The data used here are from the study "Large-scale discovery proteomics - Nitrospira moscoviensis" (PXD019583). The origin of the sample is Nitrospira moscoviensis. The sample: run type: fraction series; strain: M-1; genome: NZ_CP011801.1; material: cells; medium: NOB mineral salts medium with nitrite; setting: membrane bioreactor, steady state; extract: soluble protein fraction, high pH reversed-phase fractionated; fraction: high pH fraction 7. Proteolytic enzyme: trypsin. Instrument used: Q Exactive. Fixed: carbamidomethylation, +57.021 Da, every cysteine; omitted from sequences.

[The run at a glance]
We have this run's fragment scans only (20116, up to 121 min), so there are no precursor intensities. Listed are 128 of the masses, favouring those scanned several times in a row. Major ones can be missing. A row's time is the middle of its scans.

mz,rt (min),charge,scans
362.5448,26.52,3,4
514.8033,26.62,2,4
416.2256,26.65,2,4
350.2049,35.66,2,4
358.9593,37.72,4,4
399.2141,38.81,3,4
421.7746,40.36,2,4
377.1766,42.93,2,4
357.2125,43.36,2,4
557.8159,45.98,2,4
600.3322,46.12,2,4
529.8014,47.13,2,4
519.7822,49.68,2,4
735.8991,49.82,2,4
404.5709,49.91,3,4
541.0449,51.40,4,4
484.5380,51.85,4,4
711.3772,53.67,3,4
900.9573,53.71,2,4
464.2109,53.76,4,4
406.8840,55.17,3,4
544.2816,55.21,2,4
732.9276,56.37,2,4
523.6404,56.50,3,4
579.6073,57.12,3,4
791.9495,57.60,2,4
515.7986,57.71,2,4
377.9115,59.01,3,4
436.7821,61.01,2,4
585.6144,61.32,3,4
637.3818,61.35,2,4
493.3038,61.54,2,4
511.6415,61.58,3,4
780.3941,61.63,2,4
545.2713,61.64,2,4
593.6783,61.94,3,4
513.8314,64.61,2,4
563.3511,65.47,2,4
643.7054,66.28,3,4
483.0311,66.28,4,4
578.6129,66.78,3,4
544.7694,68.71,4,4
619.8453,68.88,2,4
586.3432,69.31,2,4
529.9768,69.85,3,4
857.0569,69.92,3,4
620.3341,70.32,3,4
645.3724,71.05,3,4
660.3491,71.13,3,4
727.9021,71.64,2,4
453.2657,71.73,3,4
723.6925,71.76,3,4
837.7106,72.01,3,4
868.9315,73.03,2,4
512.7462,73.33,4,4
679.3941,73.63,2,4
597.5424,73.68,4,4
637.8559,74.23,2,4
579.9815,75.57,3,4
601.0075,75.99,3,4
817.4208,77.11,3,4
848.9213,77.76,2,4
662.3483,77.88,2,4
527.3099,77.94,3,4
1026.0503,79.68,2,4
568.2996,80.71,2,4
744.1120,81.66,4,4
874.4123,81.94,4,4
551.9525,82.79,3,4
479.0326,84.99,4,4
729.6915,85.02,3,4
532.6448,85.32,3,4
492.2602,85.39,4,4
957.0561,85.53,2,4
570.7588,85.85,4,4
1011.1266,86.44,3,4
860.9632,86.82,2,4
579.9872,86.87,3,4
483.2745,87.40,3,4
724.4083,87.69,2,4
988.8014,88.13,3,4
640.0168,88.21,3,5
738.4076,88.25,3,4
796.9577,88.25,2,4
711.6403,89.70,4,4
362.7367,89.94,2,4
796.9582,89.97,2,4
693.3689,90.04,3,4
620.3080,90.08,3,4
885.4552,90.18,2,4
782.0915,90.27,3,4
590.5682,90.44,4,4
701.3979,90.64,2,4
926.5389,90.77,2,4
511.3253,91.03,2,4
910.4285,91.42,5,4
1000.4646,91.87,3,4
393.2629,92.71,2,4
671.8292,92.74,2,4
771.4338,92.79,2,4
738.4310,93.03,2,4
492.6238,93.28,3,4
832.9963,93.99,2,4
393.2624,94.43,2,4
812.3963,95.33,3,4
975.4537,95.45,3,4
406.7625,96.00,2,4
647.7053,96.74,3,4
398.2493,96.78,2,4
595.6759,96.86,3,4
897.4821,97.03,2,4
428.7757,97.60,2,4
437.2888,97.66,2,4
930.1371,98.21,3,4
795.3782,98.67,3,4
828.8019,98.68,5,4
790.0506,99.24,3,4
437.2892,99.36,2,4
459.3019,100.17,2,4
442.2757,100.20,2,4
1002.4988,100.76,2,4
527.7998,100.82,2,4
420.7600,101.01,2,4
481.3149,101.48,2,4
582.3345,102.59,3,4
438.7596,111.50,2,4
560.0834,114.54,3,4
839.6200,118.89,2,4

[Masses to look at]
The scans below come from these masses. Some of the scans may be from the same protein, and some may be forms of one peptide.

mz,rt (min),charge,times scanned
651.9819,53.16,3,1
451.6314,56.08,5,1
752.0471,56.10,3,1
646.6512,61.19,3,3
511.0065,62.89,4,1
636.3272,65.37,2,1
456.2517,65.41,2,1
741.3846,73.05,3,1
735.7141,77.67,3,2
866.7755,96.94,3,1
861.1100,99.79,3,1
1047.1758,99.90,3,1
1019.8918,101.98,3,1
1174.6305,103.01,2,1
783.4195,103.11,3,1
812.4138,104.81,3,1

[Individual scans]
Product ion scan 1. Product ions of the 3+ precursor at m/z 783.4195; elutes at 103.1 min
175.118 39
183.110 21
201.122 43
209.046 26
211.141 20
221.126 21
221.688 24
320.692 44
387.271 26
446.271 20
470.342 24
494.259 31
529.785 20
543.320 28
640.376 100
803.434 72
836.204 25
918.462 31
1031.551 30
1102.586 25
Marked peaks: 175.118 = y1; 446.271 = y4; 543.320 = y5; 640.376 = y6; 320.692 = y6²⁺; 803.434 = y7; 918.462 = y8; 1031.551 = y9; 1102.586 = y10; 201.122 = b2; 183.110 = b2-H2O
Candidate: ISFTVQDLTAAVALDYPPSLAR (0.90)
From: Glycine dehydrogenase (decarboxylating) (gcvP, A0A0K2G6R6)

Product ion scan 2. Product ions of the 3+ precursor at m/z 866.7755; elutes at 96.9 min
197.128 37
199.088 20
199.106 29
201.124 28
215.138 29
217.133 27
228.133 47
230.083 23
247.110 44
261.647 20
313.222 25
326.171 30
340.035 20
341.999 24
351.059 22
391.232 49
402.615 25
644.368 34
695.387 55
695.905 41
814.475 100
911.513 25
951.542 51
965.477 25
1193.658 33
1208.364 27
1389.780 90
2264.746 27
Marked peaks: 644.368 = y6; 814.475 = y8; 951.542 = y9; 1193.658 = y11; 1389.780 = y13; 695.387 = y13²⁺; 247.110 = b2; 197.128 = internal PV; 228.133 = internal NI; 326.171 = internal PVE
Candidate: VM[+15.9949]QECNIGLFPVELHAVAGLVER selected as M+1 (0.90)
From: Putative isomerase (yddE, A0A0K2GC12)

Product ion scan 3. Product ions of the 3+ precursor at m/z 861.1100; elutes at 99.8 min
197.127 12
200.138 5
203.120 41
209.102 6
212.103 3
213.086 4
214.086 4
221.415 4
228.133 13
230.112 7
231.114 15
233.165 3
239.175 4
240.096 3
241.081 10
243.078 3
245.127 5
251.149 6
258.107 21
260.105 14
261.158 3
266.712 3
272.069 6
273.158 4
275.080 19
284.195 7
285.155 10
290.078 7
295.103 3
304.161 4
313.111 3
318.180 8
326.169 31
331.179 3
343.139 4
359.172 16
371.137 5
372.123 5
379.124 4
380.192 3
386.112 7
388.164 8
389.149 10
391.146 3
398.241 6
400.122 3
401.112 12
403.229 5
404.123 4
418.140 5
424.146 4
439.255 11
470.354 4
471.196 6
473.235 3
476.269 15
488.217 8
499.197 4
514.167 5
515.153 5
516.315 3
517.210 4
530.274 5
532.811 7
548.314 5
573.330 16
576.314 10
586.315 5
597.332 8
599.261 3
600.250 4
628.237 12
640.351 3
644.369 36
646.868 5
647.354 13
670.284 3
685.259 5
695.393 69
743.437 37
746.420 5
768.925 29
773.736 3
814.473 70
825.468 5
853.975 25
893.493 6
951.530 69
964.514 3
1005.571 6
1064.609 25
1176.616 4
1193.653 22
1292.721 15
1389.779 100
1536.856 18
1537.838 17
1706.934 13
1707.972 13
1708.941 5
Marked peaks: 304.161 = y2; 403.229 = y3; 516.315 = y4; 573.330 = y5; 644.369 = y6; 743.437 = y7; 814.473 = y8; 951.530 = y9; 476.269 = y9²⁺; 1064.609 = y10; 532.811 = y10²⁺; 1193.653 = y11; 597.332 = y11²⁺; 1292.721 = y12; 646.868 = y12²⁺; 1389.779 = y13; 695.393 = y13²⁺; 1536.856 = y14; 768.925 = y14²⁺; 825.468 = y15²⁺; 1706.934 = y16; 853.975 = y16²⁺; 231.114 = b2; 359.172 = b3; 488.217 = b4; 1176.616 = y11-NH3; 471.196 = b4-NH3; 203.120 = a2; 331.179 = a3; 197.127 = internal PV; 200.138 = internal NI-CO; 209.102 = internal HA; 228.133 = internal NI; 230.112 = internal QE-CO; 233.165 = internal LF-CO; 240.096 = internal QE-H2O; 245.127 = internal FP; 251.149 = internal LH; 258.107 = internal QE; 260.105 = internal MQ; 261.158 = internal LF; 272.069 = internal EC-H2O; 275.080 = internal CN; 284.195 = internal IGL; 285.155 = internal NIG; 290.078 = internal EC; 318.180 = internal GLF; 326.169 = internal PVE; 371.137 = internal MQE-H2O; 380.192 = internal ELH; 386.112 = internal ECN-H2O; 388.164 = internal CNI; 389.149 = internal MQE; 398.241 = internal NIGL; 404.123 = internal ECN; 439.255 = internal PVEL; 473.235 = internal FPVE; 576.314 = internal PVELH
Candidate: VMQECNIGLFPVELHAVAGLVER (0.99)
From: Putative isomerase (yddE, A0A0K2GC12)

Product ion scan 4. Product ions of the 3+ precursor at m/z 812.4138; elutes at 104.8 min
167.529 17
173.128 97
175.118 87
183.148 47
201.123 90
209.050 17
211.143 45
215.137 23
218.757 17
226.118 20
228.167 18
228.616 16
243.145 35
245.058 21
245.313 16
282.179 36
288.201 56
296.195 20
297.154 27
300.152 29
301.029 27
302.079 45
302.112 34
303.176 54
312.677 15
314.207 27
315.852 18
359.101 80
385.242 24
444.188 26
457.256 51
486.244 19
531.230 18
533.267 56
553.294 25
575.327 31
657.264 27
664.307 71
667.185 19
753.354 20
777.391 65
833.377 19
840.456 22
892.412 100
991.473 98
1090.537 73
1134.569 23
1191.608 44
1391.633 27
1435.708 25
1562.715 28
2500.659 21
Marked peaks: none
Candidate: unassigned

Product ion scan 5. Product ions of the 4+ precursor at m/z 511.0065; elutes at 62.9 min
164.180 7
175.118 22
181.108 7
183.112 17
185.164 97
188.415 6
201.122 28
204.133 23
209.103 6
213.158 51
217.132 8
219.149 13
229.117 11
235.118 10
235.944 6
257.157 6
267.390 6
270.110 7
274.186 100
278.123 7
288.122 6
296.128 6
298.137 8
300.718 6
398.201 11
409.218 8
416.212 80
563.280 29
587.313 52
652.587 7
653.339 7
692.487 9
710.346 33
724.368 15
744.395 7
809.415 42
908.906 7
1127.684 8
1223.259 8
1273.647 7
Marked peaks: 175.118 = y1; 274.186 = y2; 587.313 = y5; 724.368 = y6; 229.117 = b2; 257.157 = y2-NH3; 201.122 = a2; 409.218 = internal LSAH
Candidate: LDLSAHPFTTSFHPTDVR (0.90)
From: Metal-dependent carboxypeptidase (NITMOv2_0918, A0A0K2G9S9)
Probable co-eluting peptide: VIVFFPDGK [z=2] - 204.133 = y2; 213.158 = b2; 416.212 = y4; 563.280 = y5; 710.346 = y6; 809.415 = y7

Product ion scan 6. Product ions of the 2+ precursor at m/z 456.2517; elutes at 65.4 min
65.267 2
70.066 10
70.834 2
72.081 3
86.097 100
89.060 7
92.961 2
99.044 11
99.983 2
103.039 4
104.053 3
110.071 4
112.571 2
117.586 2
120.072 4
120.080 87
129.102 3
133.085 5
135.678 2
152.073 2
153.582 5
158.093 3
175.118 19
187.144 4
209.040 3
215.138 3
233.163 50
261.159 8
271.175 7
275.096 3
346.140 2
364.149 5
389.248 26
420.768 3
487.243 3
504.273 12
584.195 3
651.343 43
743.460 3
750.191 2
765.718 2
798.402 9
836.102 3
Marked peaks: 175.118 = y1; 389.248 = y3; 504.273 = y4; 651.343 = y5; 798.402 = y6; 261.159 = b2; 158.093 = y1-NH3; 271.175 = y2-NH3; 487.243 = y4-NH3; 233.163 = a2; 187.144 = internal TI-CO; 215.138 = internal TI; 346.140 = internal FDT-H2O; 364.149 = internal FDT; 86.097 = imm(L/I); 120.080 = imm(F)
Candidate: LFFDTIR (0.99)
From: Glycine dehydrogenase (decarboxylating) (gcvP, A0A0K2G6R6)

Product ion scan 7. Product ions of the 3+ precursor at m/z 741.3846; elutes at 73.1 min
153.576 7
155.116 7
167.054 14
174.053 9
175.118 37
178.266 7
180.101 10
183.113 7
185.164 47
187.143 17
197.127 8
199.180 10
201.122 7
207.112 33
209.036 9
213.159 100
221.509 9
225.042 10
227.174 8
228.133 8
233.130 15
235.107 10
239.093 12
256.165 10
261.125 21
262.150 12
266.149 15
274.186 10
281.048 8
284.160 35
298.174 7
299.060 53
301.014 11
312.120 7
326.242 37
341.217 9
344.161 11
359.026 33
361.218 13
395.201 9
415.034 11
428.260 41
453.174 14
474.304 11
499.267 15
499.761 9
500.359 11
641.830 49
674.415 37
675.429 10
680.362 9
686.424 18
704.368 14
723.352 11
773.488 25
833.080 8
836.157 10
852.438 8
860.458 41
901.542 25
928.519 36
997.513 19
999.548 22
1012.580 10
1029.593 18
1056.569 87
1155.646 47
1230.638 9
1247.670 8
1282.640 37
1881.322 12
Marked peaks: 175.118 = y1; 274.186 = y2; 428.260 = y4; 704.368 = y6; 860.458 = y8; 997.513 = y9; 1282.640 = y12; 641.830 = y12²⁺; 723.352 = y13²⁺; 201.122 = b2; 183.113 = b2-H2O; 284.160 = b3-H2O; 395.201 = internal THGV
Candidate: LSTLM[+15.9949]LTYPSTHGVFEPGVR selected as M+1 (0.90)
From: Glycine dehydrogenase (decarboxylating) (gcvP, A0A0K2G6R6)

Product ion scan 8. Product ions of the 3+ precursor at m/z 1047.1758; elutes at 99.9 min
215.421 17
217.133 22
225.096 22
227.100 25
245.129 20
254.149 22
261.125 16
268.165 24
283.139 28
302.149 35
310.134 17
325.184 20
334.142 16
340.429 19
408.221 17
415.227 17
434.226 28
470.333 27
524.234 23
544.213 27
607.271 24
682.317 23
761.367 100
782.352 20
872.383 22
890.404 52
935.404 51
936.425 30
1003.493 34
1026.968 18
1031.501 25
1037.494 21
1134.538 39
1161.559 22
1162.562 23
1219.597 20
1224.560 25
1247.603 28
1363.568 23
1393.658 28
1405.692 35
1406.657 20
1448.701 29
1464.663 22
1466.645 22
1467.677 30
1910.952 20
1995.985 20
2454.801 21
Marked peaks: 434.226 = y4; 761.367 = y7; 890.404 = y8; 1003.493 = y9; 1134.538 = y10; 1247.603 = y11; 1405.692 = y13; 245.129 = b2; 935.404 = b8; 872.383 = y8-H2O; 217.133 = a2; 268.165 = internal PVA; 325.184 = internal PVAG
Candidate: LMDYGFHAPTVSFPVAGTLMIEPTESEAK selected as M+1 (0.90)
From: Glycine dehydrogenase (decarboxylating) (gcvP, A0A0K2G6R6)

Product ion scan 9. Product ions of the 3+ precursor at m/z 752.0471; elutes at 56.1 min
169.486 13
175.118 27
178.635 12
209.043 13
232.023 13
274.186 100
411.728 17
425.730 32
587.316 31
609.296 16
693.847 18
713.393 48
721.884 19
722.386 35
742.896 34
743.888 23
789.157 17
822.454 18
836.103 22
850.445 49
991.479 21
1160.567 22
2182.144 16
Against scan 5, the neutral mass is about 213.12 Da heavier. Recurring here: scan 5's y1, y2 and y5.
Marked peaks: 175.118 = y1; 274.186 = y2; 587.316 = y5; 1160.567 = y10; 713.393 = b7; 850.445 = b8; 425.730 = b8²⁺; 693.847 = y12-H2O²⁺; 822.454 = a8
Candidate: GRLDLSAHPFTTSFHPTDVR (0.90)
From: Metal-dependent carboxypeptidase (NITMOv2_0918, A0A0K2G9S9)

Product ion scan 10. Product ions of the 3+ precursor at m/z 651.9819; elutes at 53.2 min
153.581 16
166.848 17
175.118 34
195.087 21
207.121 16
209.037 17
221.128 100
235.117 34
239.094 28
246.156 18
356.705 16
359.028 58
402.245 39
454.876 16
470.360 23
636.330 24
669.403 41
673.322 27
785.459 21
Marked peaks: 175.118 = y1; 246.156 = y2; 402.245 = y4; 669.403 = y7; 221.128 = a2; 195.087 = internal HG; 235.117 = internal PH
Candidate: TFCIPHGGGGPGM[+15.9949]GPIGVAR (0.60)
From: Glycine dehydrogenase (decarboxylating) (gcvP, A0A0K2G6R6), if the peptide is right

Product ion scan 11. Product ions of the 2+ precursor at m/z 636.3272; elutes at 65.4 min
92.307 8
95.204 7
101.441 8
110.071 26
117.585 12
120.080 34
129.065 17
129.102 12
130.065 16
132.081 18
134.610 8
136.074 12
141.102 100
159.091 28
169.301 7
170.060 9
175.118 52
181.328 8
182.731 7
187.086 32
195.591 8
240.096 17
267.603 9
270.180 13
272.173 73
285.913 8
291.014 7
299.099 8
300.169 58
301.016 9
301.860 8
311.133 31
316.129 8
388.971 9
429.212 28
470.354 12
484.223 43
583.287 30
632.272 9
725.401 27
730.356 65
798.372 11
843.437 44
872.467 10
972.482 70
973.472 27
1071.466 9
Marked peaks: 175.118 = y1; 484.223 = y4; 583.287 = y5; 730.356 = y6; 843.437 = y7; 972.482 = y8; 300.169 = b2; 429.212 = b3; 272.173 = a2; 316.129 = internal WE; 110.071 = imm(H); 120.080 = imm(F); 159.091 = imm(W)
Candidate: LWEIFVGHDR (0.99)
From: Glycine dehydrogenase (decarboxylating) (gcvP, A0A0K2G6R6)

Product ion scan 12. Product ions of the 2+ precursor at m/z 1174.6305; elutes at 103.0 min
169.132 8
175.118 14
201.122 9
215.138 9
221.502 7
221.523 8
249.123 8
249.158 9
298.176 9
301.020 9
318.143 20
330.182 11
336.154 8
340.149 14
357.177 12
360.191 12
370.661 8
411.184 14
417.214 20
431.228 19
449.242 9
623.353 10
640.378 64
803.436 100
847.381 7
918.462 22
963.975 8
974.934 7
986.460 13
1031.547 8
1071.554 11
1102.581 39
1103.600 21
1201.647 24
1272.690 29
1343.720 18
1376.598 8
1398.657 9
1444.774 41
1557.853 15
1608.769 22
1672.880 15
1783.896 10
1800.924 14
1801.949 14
Same neutral mass as scan 1, at another charge and at about the same time. The peaks in common include that scan's b2, y1, y6, y7, y8, y9 and y10.
Marked peaks: 175.118 = y1; 640.378 = y6; 803.436 = y7; 918.462 = y8; 1031.547 = y9; 1102.581 = y10; 1201.647 = y11; 1272.690 = y12; 1343.720 = y13; 1444.774 = y14; 1557.853 = y15; 1672.880 = y16; 1800.924 = y17; 201.122 = b2; 449.242 = b4; 623.353 = y6-NH3; 1783.896 = y17-NH3; 330.182 = b3-H2O; 431.228 = b4-H2O; 215.138 = internal LT; 249.123 = internal FT; 298.176 = internal PSL; 318.143 = internal SFT-H2O; 336.154 = internal SFT; 357.177 = internal QDL
Candidate: ISFTVQDLTAAVALDYPPSLAR (0.90)
From: Glycine dehydrogenase (decarboxylating) (gcvP, A0A0K2G6R6)

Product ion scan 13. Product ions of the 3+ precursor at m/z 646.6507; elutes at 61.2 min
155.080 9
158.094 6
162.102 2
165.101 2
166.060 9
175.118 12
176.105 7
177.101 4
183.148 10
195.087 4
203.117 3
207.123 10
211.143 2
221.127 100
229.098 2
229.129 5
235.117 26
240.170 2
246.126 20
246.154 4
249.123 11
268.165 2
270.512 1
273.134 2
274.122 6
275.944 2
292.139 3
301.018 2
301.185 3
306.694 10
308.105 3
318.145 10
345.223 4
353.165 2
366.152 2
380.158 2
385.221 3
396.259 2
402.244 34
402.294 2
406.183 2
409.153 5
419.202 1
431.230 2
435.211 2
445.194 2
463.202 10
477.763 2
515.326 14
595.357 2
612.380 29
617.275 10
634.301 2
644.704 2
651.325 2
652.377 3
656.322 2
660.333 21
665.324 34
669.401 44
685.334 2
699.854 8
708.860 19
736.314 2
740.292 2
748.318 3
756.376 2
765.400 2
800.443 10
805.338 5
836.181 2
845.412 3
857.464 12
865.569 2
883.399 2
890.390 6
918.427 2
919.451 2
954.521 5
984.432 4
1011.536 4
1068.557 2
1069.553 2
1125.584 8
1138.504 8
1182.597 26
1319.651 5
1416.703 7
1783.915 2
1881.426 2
Marked peaks: 175.118 = y1; 246.154 = y2; 345.223 = y3; 402.244 = y4; 515.326 = y5; 612.380 = y6; 306.694 = y6²⁺; 669.401 = y7; 800.443 = y8; 857.464 = y9; 954.521 = y10; 477.763 = y10²⁺; 1011.536 = y11; 1068.557 = y12; 1125.584 = y13; 1182.597 = y14; 1319.651 = y15; 660.333 = y15²⁺; 1416.703 = y16; 708.860 = y16²⁺; 765.400 = y17²⁺; 845.412 = y18²⁺; 249.123 = b2; 409.153 = b3; 984.432 = b10; 1138.504 = b12; 158.094 = y1-NH3; 229.129 = y2-NH3; 385.221 = y4-NH3; 595.357 = y6-NH3; 652.377 = y7-NH3; 221.127 = a2; 155.080 = internal GP; 183.148 = internal IP-CO; 195.087 = internal HG; 207.123 = internal PH-CO; 211.143 = internal IP; 235.117 = internal PH; 246.126 = internal CI-CO; 268.165 = internal GPI; 274.122 = internal CI; 292.139 = internal PHG; 308.105 = internal FC; 406.183 = internal PHGGG; 463.202 = internal PHGGGG; 1069.553 = y12 13C
Candidate: TFCIPHGGGGPGMGPIGVAR (0.99)
From: Glycine dehydrogenase (decarboxylating) (gcvP, A0A0K2G6R6)

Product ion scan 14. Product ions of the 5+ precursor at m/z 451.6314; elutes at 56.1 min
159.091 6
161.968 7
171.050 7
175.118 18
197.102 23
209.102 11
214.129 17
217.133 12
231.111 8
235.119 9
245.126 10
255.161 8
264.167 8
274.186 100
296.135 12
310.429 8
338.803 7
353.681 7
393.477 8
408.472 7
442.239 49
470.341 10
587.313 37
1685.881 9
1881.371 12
Same neutral mass as scan 9, in a different charge state and at about the same time. The peaks in common include scan 9's y1, y2 and y5.
Marked peaks: 175.118 = y1; 274.186 = y2; 587.313 = y5; 214.129 = b2; 442.239 = b4; 353.681 = y6-H2O²⁺; 197.102 = b2-NH3; 209.102 = internal AH; 217.133 = internal PF-CO; 235.119 = internal HP; 245.126 = internal PF; 296.135 = internal SAH
Candidate: GRLDLSAHPFTTSFHPTDVR (0.90)
From: Metal-dependent carboxypeptidase (NITMOv2_0918, A0A0K2G9S9)

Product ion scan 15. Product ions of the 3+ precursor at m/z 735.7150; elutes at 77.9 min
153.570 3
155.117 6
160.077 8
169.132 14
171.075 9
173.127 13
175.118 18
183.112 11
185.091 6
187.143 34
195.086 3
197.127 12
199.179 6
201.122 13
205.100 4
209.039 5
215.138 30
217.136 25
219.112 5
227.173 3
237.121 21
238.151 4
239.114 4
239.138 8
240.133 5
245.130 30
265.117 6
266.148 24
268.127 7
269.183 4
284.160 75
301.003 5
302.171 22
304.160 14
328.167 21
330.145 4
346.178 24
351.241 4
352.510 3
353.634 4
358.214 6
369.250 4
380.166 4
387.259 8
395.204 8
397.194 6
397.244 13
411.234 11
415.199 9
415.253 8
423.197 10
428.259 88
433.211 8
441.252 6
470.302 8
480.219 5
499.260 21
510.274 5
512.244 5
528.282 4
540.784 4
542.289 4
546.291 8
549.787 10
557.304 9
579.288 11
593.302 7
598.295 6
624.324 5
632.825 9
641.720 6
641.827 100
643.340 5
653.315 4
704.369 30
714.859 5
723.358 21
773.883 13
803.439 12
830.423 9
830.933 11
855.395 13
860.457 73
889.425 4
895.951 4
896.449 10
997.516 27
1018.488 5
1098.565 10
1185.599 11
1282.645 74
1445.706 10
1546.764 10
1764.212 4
Marked peaks: 175.118 = y1; 428.259 = y4; 557.304 = y5; 704.369 = y6; 803.439 = y7; 860.457 = y8; 997.516 = y9; 499.260 = y9²⁺; 1098.565 = y10; 549.787 = y10²⁺; 1185.599 = y11; 593.302 = y11²⁺; 1282.645 = y12; 641.827 = y12²⁺; 1445.706 = y13; 723.358 = y13²⁺; 1546.764 = y14; 773.883 = y14²⁺; 830.423 = y15²⁺; 895.951 = y16²⁺; 201.122 = b2; 302.171 = b3; 415.253 = b4; 546.291 = b5; 411.234 = y4-NH3; 540.784 = y10-H2O²⁺; 632.825 = y12-H2O²⁺; 183.112 = b2-H2O; 284.160 = b3-H2O; 397.244 = b4-H2O; 528.282 = b5-H2O; 173.127 = a2; 387.259 = a4; 185.091 = internal PS; 187.143 = internal TL-CO; 195.086 = internal HG; 197.127 = internal TL-H2O; 215.138 = internal TL; 217.136 = internal LM-CO; 237.121 = internal TY-CO; 239.114 = internal TH; 245.130 = internal LM; 265.117 = internal TY; 328.167 = internal TLM-H2O; 346.178 = internal TLM; 358.214 = internal LML; 395.204 = internal THGV; 423.197 = internal PSTH; 433.211 = internal STLM; 480.219 = internal PSTHG; 579.288 = internal PSTHGV
Candidate: LSTLMLTYPSTHGVFEPGVR (0.99)
From: Glycine dehydrogenase (decarboxylating) (gcvP, A0A0K2G6R6)

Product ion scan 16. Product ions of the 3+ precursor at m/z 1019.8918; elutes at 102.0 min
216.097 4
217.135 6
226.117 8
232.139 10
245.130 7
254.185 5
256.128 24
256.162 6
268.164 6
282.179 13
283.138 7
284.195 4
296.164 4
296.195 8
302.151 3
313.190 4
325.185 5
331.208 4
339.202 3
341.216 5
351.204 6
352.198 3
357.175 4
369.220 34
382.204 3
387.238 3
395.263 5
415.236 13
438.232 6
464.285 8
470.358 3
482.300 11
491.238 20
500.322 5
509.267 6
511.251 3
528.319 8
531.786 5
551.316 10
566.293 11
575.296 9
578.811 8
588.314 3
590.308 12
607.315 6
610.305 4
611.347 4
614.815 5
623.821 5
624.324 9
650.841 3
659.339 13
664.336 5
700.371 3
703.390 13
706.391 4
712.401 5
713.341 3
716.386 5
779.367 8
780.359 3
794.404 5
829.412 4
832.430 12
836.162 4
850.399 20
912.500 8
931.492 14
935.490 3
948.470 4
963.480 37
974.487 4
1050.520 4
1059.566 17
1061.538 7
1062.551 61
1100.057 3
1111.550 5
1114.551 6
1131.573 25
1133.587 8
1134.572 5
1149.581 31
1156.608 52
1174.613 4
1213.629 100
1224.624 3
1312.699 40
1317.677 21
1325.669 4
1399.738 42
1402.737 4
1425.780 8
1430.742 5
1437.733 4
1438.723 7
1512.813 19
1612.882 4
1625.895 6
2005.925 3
Marked peaks: 232.139 = y2; 331.208 = y3; 491.238 = y4; 590.308 = y5; 703.390 = y6; 352.198 = y6²⁺; 832.430 = y7; 931.492 = y8; 1059.566 = y9; 1156.608 = y10; 578.811 = y10²⁺; 1213.629 = y11; 607.315 = y11²⁺; 1312.699 = y12; 1425.780 = y13; 1512.813 = y14; 1625.895 = y15; 357.175 = b4; 664.336 = b7; 779.367 = b8; 850.399 = b9; 963.480 = b10; 1062.551 = b11; 531.786 = b11²⁺; 1149.581 = b12; 575.296 = b12²⁺; 623.821 = b13²⁺; 1317.677 = b14; 659.339 = b14²⁺; 1430.742 = b15; 438.232 = b5-H2O; 509.267 = b6-H2O; 1131.573 = b12-H2O; 566.293 = b12-H2O²⁺; 614.815 = b13-H2O²⁺; 1612.882 = b17-H2O; 935.490 = a10; 226.117 = internal PQ; 256.128 = internal SPA; 282.179 = internal PAI; 283.138 = internal GPQ; 284.195 = internal ALV; 325.185 = internal PQV; 382.204 = internal VGPQ; 395.263 = internal PAIL; 624.324 = b13²⁺ 13C
Candidate: AADVVAHDALVSPAILSLVGPQVELVCVGR selected as M+2 (0.99)
From: uroporphyrinogen-III C-methyltransferase (cobA, A0A0K2GAM7)

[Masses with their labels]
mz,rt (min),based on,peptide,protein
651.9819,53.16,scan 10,TFCIPHGGGGPGM[+15.9949]GPIGVAR (uncertain),"gcvP, if the peptide is right"
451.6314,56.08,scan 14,GRLDLSAHPFTTSFHPTDVR,Metal-dependent carboxypeptidase (A0A0K2G9S9)
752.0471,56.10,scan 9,GRLDLSAHPFTTSFHPTDVR,Metal-dependent carboxypeptidase (A0A0K2G9S9)
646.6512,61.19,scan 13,TFCIPHGGGGPGMGPIGVAR,gcvP
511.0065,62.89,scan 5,LDLSAHPFTTSFHPTDVR,Metal-dependent carboxypeptidase (A0A0K2G9S9)
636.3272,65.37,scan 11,LWEIFVGHDR,gcvP
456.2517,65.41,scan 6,LFFDTIR,gcvP
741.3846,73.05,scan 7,LSTLM[+15.9949]LTYPSTHGVFEPGVR selected as M+1,gcvP
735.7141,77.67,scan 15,LSTLMLTYPSTHGVFEPGVR,gcvP
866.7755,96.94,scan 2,VM[+15.9949]QECNIGLFPVELHAVAGLVER selected as M+1,yddE
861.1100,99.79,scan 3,VMQECNIGLFPVELHAVAGLVER,yddE
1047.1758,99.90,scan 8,LMDYGFHAPTVSFPVAGTLMIEPTESEAK selected as M+1,gcvP
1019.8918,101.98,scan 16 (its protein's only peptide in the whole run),AADVVAHDALVSPAILSLVGPQVELVCVGR selected as M+2,cobA (rests on one peptide)
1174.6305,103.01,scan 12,ISFTVQDLTAAVALDYPPSLAR,gcvP
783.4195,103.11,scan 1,ISFTVQDLTAAVALDYPPSLAR,gcvP
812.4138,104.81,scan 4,not assigned,-

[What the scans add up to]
- Scans 1, 6, 7, 8, 11, 12, 13 and 15: 6 peptides of Glycine dehydrogenase (decarboxylating) (gcvP, A0A0K2G6R6). These scans cover residues 388-394, 440-471, 648-667, 711-730 and 838-866 of its 962 residues. Scan 10 may belong here too.
- Scans 5, 9 and 14: 2 peptides of Metal-dependent carboxypeptidase (NITMOv2_0918, A0A0K2G9S9). These scans cover residues 236-255 of its 510 residues.